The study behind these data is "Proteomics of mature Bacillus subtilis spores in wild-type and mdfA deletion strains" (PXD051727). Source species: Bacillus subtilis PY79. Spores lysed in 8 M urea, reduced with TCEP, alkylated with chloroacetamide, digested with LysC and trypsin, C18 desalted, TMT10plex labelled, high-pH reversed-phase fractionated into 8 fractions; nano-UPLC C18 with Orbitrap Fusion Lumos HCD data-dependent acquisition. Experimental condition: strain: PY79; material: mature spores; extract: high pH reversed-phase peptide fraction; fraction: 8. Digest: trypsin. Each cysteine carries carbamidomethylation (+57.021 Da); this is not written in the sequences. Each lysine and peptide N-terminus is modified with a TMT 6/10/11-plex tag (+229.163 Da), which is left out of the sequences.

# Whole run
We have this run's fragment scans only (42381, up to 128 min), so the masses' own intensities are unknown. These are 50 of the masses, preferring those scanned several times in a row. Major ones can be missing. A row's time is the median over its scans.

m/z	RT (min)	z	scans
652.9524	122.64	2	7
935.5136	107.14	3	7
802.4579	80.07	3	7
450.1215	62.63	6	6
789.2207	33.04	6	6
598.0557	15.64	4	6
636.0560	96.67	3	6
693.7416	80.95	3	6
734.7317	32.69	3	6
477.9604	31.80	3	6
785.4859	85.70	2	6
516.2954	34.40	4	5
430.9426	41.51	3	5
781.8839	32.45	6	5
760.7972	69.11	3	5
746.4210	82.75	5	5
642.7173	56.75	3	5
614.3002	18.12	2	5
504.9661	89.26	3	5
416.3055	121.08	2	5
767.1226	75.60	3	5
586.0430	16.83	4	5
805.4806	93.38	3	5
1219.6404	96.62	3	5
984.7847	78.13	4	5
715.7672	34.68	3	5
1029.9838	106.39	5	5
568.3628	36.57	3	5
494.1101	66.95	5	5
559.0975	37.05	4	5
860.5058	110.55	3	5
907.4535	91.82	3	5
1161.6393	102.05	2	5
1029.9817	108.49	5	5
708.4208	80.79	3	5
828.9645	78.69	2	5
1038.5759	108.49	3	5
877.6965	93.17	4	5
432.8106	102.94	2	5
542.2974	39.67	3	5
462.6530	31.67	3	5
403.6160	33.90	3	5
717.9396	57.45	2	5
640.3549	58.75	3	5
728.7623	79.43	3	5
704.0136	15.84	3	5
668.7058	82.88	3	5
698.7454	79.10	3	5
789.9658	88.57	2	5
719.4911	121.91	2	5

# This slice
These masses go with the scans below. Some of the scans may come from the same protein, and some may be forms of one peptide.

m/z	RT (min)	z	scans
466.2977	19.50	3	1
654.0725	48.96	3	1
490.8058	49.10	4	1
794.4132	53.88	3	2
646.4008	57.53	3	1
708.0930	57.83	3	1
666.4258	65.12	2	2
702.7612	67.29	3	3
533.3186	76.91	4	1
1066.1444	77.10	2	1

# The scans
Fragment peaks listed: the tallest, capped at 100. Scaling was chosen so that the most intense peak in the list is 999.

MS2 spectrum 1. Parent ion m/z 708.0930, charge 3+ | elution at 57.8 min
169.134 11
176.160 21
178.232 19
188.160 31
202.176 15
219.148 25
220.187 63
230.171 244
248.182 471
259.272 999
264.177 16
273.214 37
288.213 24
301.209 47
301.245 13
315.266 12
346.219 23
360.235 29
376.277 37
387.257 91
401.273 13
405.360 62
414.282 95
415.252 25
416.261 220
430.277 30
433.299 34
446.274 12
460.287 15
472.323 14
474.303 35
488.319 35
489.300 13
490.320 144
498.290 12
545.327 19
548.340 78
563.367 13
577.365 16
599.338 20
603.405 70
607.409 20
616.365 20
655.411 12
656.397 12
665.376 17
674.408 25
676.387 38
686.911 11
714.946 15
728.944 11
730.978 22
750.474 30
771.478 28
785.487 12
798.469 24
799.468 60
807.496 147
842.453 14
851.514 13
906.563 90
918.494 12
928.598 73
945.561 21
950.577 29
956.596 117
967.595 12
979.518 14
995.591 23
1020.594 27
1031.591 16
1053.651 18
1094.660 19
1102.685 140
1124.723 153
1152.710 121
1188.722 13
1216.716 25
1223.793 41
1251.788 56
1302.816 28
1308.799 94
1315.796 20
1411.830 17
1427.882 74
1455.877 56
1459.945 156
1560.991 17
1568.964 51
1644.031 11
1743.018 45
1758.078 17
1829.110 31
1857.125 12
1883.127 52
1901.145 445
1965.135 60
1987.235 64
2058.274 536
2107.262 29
Explained peaks: 376.277 y1; 433.299 y2; 490.320 y3; 603.405 y4; 750.474 y5; 807.496 y6; 906.563 y7; 1102.685 y9; 1459.945 y10; 1560.991 y11; 301.209 b1; 415.252 b2; 1020.594 b5; 1216.716 b7; 1315.796 b8; 686.911 b9²⁺; 1644.031 y12-CH4SO; 1758.078 y13-CH4SO; 498.290 b3-CH4SO; 599.338 b4-CH4SO; 956.596 b5-CH4SO; 1053.651 b6-CH4SO; 1251.788 b8-CH4SO; 1455.877 b10-CH4SO; 1568.964 b11-CH4SO; 273.214 a1; 387.257 a2; 1188.722 a7; 230.171 intact tag
Assignment: ANM[Oxidation]TKPVVGFIGGK (confidence 0.99)

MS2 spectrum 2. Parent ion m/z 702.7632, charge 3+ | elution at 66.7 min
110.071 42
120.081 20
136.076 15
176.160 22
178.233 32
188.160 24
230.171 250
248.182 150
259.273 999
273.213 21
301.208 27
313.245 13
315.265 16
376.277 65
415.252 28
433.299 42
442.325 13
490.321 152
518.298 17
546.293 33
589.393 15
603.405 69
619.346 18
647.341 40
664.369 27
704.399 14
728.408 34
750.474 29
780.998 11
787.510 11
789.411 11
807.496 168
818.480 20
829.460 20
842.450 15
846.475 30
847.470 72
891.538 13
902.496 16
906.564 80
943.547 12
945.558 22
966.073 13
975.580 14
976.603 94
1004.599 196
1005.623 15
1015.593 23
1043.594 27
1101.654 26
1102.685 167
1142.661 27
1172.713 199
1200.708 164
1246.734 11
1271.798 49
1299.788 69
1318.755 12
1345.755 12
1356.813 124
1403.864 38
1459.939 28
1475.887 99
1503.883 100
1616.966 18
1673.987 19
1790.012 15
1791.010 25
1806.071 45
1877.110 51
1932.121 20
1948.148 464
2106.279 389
Relative to scan 1, this peptide measures about 15.99 Da lighter. Recurring here: that scan's y2, y3, y4, y5, y6, y7, y9 and y10. Moved by the same mass: that scan's b5 to 1004.599, b8 to 1299.788.
Explained peaks: 376.277 y1; 433.299 y2; 490.321 y3; 603.405 y4; 750.474 y5; 807.496 y6; 906.564 y7; 1102.685 y9; 1459.939 y10; 780.998 y11²⁺; 1806.071 y13; 301.208 b1; 415.252 b2; 546.293 b3; 647.341 b4; 1004.599 b5; 1101.654 b6; 1299.788 b8; 1356.813 b9; 1503.883 b10; 1616.966 b11; 1673.987 b12; 273.213 a1; 518.298 a3; 619.346 a4; 976.603 a5; 1271.798 a8; 1475.887 a10; 2106.279 precursor; 704.399 internal NMTK; 120.081 imm(F); 230.171 intact tag
Assignment: ANMTKPVVGFIGGK (confidence 0.99)

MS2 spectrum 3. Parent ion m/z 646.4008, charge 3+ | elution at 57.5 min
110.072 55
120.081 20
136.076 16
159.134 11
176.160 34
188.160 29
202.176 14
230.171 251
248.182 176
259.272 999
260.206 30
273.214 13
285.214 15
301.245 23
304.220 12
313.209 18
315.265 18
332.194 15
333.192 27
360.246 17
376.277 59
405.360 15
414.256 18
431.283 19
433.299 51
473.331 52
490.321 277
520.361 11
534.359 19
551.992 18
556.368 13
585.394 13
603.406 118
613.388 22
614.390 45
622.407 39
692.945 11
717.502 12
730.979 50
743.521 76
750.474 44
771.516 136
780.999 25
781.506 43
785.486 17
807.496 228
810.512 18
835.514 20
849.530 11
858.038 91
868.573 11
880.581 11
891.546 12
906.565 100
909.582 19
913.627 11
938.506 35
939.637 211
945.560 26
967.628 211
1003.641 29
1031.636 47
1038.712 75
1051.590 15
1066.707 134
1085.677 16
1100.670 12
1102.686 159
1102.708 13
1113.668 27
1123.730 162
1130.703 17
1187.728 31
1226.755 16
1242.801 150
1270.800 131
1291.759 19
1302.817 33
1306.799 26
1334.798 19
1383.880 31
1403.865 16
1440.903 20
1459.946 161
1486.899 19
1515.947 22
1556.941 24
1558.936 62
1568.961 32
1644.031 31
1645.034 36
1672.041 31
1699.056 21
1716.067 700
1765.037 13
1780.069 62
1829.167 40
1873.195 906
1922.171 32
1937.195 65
Compared with scan 1, the neutral mass is about 185.08 Da lighter. The peaks in common include that scan's y2, y3, y4, y5, y6, y7, y9 and y10. Moved by the same mass: scan 1's b5 to 835.514 (b3 here), b7 to 1031.636 (b5 here), b8 to 1130.703 (b6 here).
Explained peaks: 376.277 y1; 433.299 y2; 490.321 y3; 603.406 y4; 750.474 y5; 807.496 y6; 906.565 y7; 1102.686 y9; 1459.946 y10; 780.999 y11²⁺; 835.514 b3; 1031.636 b5; 1130.703 b6; 1187.728 b7; 1334.798 b8; 585.394 y4-H2O; 414.256 b2-CH4SO; 771.516 b3-CH4SO; 868.573 b4-CH4SO; 1066.707 b6-CH4SO; 1123.730 b7-CH4SO; 1270.800 b8-CH4SO; 1383.880 b9-CH4SO; 1440.903 b10-CH4SO; 1486.899 b10-H2O; 1003.641 a5; 1102.708 a6; 1306.799 a8; 1937.195 precursor; 120.081 imm(F); 230.171 intact tag; 781.506 y11²⁺ iso1
Assignment: M[Oxidation]TKPVVGFIGGK (confidence 0.99)

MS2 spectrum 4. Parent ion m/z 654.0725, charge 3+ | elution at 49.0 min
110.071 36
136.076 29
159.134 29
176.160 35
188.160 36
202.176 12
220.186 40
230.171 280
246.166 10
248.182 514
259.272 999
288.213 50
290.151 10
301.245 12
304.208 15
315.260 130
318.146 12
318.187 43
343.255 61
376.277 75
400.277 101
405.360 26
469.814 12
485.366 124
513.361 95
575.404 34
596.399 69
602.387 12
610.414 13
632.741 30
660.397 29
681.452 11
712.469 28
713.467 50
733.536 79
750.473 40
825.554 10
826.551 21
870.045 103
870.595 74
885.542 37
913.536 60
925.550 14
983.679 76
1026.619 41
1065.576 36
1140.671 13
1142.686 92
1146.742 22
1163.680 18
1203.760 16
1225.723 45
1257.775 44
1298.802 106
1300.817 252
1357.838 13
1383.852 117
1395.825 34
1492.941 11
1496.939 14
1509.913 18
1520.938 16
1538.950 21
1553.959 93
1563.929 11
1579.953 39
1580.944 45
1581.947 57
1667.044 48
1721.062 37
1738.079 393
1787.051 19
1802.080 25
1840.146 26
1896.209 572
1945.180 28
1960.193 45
Explained peaks: 376.277 y1; 733.536 y2; 870.595 y3; 983.679 y4; 1146.742 y5; 1203.760 y6; 602.387 y6²⁺; 1300.817 y7; 343.255 b1; 400.277 b2; 513.361 b3; 660.397 b4; 1383.852 y8-CH4SO; 1496.939 y9-CH4SO; 1553.959 y10-CH4SO; 596.399 b4-CH4SO; 750.473 b6-CH4SO; 913.536 b7-CH4SO; 1026.619 b8-CH4SO; 1163.680 b9-CH4SO; 1520.938 b10-CH4SO; 315.260 a1; 485.366 a3; 632.741 precursor-CH4SO³⁺; 318.146 internal GIM[Oxidation]; 925.550 internal PGYIHK; 110.071 imm(H); 136.076 imm(Y); 230.171 intact tag
Assignment: IGIM[Oxidation]PGYIHKK (confidence 0.99)

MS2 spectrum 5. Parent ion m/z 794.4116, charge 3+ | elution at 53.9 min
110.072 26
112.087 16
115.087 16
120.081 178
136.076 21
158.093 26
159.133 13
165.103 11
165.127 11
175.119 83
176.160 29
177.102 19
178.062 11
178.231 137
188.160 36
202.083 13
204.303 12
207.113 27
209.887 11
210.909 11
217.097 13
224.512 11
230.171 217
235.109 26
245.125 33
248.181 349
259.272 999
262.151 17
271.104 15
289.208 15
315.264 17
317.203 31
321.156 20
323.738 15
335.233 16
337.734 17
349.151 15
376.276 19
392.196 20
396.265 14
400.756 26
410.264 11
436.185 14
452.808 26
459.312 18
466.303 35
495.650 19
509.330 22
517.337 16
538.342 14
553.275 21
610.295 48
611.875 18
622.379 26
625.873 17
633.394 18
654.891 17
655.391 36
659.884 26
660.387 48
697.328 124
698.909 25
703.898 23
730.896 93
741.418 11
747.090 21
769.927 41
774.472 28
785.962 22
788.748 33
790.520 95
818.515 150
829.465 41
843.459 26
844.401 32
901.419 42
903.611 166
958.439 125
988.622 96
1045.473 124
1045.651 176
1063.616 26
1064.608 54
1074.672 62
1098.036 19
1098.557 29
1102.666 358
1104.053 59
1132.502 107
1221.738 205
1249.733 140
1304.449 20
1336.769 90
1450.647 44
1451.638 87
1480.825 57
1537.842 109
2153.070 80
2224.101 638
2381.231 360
Explained peaks: 175.119 y1; 262.151 y2; 553.275 y5; 610.295 y6; 697.328 y7; 844.401 y8; 901.419 y9; 958.439 y10; 1045.473 y11; 1132.502 y12; 1450.647 y16; 317.203 b1; 337.734 b2²⁺; 818.515 b4; 466.303 b5²⁺; 988.622 b6; 1045.651 b7; 1102.666 b8; 1249.733 b9; 1336.769 b10; 1480.825 b12; 1537.842 b13; 158.093 y1-NH3; 245.125 y2-NH3; 392.196 y3-NH3; 400.756 b4-H2O²⁺; 659.884 b10-H2O²⁺; 289.208 a1; 790.520 a4; 1074.672 a8; 1221.738 a9; 2381.231 precursor; 202.083 internal SGG; 349.151 internal GGFS; 112.087 imm(R-NH3); 120.081 imm(F); 230.171 intact tag
Assignment: SKGSLGGGFSSGGFSGGSFSR (confidence 0.99)

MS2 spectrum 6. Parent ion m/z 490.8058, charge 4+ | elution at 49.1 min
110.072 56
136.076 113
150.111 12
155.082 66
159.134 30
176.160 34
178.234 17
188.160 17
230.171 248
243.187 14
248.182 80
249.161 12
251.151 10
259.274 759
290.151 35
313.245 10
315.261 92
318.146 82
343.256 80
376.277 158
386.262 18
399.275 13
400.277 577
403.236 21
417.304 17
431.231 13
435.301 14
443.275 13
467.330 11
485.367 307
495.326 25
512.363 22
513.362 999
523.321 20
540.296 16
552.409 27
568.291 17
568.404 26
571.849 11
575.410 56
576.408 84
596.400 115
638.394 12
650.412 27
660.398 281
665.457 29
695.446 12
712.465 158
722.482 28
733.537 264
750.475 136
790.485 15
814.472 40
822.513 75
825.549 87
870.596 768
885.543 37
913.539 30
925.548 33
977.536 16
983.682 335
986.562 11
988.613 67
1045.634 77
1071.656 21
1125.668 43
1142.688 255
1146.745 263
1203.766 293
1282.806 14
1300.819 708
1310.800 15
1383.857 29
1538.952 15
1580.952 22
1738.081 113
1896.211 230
The same neutral mass as scan 4, at another charge and at about the same time. The peaks in common include that scan's b4, y1, y2, y3, y4, y5, y6 and y7.
Explained peaks: 376.277 y1; 733.537 y2; 870.596 y3; 983.682 y4; 1146.745 y5; 1203.766 y6; 1300.819 y7; 343.256 b1; 400.277 b2; 513.362 b3; 660.398 b4; 814.472 b6; 977.536 b7; 1383.857 y8-CH4SO; 596.400 b4-CH4SO; 750.475 b6-CH4SO; 913.539 b7-CH4SO; 315.261 a1; 485.367 a3; 155.082 internal PG; 251.151 internal IH; 318.146 internal PGY; 431.231 internal PGYI; 467.330 internal HK-CO; 495.326 internal HK; 568.291 internal PGYIH; 925.548 internal PGYIHK; 110.072 imm(H); 136.076 imm(Y); 230.171 intact tag
Assignment: IGIM[Oxidation]PGYIHKK (confidence 0.99)

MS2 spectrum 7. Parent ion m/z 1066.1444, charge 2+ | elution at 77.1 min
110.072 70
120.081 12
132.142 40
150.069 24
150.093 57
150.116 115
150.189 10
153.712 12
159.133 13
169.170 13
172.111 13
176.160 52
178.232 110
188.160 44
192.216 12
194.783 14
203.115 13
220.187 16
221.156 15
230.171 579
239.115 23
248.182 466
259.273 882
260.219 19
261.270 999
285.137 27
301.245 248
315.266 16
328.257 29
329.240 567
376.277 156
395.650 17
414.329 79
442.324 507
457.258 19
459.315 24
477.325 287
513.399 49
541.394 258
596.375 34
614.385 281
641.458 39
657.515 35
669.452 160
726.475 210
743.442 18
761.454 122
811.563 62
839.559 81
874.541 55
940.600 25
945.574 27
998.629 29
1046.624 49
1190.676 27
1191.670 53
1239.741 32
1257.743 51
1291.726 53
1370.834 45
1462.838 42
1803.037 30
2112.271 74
Explained peaks: 376.277 y1; 477.325 y2; 614.385 y3; 761.454 y4; 874.541 y5; 945.574 y6; 1046.624 y7; 1190.676 y9; 1291.726 y10; 329.240 b1; 442.324 b2; 541.394 b3; 669.452 b4; 726.475 b5; 839.559 b6; 940.600 b7; 459.315 y2-H2O; 596.375 y3-H2O; 743.442 y4-H2O; 301.245 a1; 414.329 a2; 513.399 a3; 641.458 a4; 811.563 a6; 239.115 internal HT; 285.137 internal FH; 110.072 imm(H); 120.081 imm(F); 230.171 intact tag; 1191.670 y9 iso1
Assignment: VIVQGITGSTALFHTK via the M+1 peak (confidence 0.99)

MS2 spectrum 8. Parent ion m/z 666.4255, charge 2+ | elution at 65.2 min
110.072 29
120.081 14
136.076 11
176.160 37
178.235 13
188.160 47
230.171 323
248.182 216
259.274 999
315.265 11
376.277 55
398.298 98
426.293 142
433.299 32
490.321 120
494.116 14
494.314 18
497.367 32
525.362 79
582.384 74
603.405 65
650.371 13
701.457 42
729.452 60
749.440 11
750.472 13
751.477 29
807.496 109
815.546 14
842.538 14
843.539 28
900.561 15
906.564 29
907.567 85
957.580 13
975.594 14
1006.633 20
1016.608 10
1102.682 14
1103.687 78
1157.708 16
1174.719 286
Compared with scan 2, the neutral mass is about 774.43 Da lighter. Recurring here: that scan's y1, y2, y3, y4, y5, y6 and y7. Moved by the same mass: that scan's b8 to 525.362 (b3 here), b9 to 582.384 (b4 here), b10 to 729.452 (b5 here), b11 to 842.538 (b6 here).
Explained peaks: 376.277 y1; 433.299 y2; 490.321 y3; 603.405 y4; 750.472 y5; 807.496 y6; 906.564 y7; 426.293 b2; 525.362 b3; 582.384 b4; 729.452 b5; 842.538 b6; 398.298 a2; 497.367 a3; 701.457 a5; 120.081 imm(F); 230.171 intact tag
Assignment: PVVGFIGGK (confidence 0.99)

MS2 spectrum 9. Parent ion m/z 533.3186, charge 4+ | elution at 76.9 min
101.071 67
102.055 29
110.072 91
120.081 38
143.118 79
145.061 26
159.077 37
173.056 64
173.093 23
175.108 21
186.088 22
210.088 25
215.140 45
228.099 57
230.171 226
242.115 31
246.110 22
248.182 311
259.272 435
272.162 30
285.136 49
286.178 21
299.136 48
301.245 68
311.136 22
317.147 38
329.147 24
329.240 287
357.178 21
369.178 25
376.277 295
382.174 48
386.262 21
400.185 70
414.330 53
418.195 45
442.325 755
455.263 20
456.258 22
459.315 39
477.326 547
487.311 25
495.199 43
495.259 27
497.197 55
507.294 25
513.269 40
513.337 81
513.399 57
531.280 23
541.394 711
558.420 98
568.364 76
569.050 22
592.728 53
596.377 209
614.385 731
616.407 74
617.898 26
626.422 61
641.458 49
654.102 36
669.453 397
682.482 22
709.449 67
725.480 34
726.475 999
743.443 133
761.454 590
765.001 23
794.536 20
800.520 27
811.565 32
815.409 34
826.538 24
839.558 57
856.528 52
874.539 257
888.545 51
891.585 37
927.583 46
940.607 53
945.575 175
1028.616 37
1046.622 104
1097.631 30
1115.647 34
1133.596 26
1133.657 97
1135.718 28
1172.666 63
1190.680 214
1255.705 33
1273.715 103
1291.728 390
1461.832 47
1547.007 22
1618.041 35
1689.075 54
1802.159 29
Explained peaks: 376.277 y1; 477.326 y2; 614.385 y3; 761.454 y4; 874.539 y5; 945.575 y6; 1046.622 y7; 1133.657 y8; 1190.680 y9; 1291.728 y10; 1461.832 y12; 329.240 b1; 442.325 b2; 541.394 b3; 669.453 b4; 726.475 b5; 839.558 b6; 940.607 b7; 459.315 y2-H2O; 596.377 y3-H2O; 743.443 y4-H2O; 856.528 y5-H2O; 1028.616 y7-H2O; 1115.647 y8-H2O; 1172.666 y9-H2O; 1273.715 y10-H2O; 709.449 b5-NH3; 301.245 a1; 414.330 a2; 513.399 a3; 641.458 a4; 811.565 a6; 145.061 internal GS; 159.077 internal TG; 173.093 internal TA; 186.088 internal QG; 215.140 internal IT; 228.099 internal TGS-H2O; 246.110 internal TGS; 272.162 internal GIT; 285.136 internal FH; 286.178 internal TAL; 317.147 internal GSTA; 101.071 imm(Q); 110.072 imm(H); 120.081 imm(F); 230.171 intact tag
Assignment: VIVQGITGSTALFHTK (confidence 0.90)

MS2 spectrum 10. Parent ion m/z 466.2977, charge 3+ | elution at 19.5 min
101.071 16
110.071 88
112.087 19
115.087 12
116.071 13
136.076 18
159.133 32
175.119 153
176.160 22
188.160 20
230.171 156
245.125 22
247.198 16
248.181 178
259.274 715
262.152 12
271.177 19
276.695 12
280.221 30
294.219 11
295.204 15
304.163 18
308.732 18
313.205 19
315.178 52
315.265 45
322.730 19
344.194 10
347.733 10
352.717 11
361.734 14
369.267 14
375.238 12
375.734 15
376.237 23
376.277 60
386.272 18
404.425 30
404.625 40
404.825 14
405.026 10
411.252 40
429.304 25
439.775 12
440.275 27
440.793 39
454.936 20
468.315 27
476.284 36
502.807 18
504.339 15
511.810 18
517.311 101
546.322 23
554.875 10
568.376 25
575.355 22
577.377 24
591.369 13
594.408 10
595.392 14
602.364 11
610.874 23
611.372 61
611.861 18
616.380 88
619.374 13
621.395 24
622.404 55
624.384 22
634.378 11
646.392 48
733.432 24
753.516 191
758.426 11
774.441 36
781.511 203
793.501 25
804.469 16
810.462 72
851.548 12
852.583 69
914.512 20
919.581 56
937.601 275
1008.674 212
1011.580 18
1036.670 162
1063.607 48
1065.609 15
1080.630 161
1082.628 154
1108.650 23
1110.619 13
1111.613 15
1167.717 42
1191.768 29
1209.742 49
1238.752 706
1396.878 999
Explained peaks: 175.119 y1; 262.152 y2; 517.311 y5; 616.380 y6; 810.462 y8; 294.219 b1²⁺; 322.730 b2²⁺; 781.511 b3; 440.793 b4²⁺; 937.601 b5; 1036.670 b6; 568.376 b7²⁺; 245.125 y2-NH3; 344.194 y3-NH3; 753.516 a3; 1008.674 a6; 1396.878 precursor; 110.071 imm(H); 112.087 imm(R-NH3); 230.171 intact tag
Assignment: KGHVGVVSR (confidence 0.99)

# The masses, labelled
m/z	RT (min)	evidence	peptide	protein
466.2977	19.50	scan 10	KGHVGVVSR	sucD
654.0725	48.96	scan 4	IGIM[Oxidation]PGYIHKK	sucD
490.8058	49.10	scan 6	IGIM[Oxidation]PGYIHKK	sucD
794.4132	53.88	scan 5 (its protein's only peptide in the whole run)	SKGSLGGGFSSGGFSGGSFSR	KRT10 of Homo sapiens (or a close relative), a contaminant (rests on one peptide)
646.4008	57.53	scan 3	M[Oxidation]TKPVVGFIGGK	sucD
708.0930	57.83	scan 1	ANM[Oxidation]TKPVVGFIGGK	sucD
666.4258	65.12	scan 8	PVVGFIGGK	sucD
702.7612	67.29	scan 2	ANMTKPVVGFIGGK	sucD
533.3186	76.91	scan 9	VIVQGITGSTALFHTK	sucD
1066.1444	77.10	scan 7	VIVQGITGSTALFHTK via the M+1 peak	sucD

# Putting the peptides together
- Scans 1, 2, 3, 4, 6, 7, 8, 9 and 10: 6 peptides of Succinate--CoA ligase [ADP-forming] subunit alpha (sucD, P80865). These scans cover residues 11-26, 135-153 and 224-237 of its 300 residues.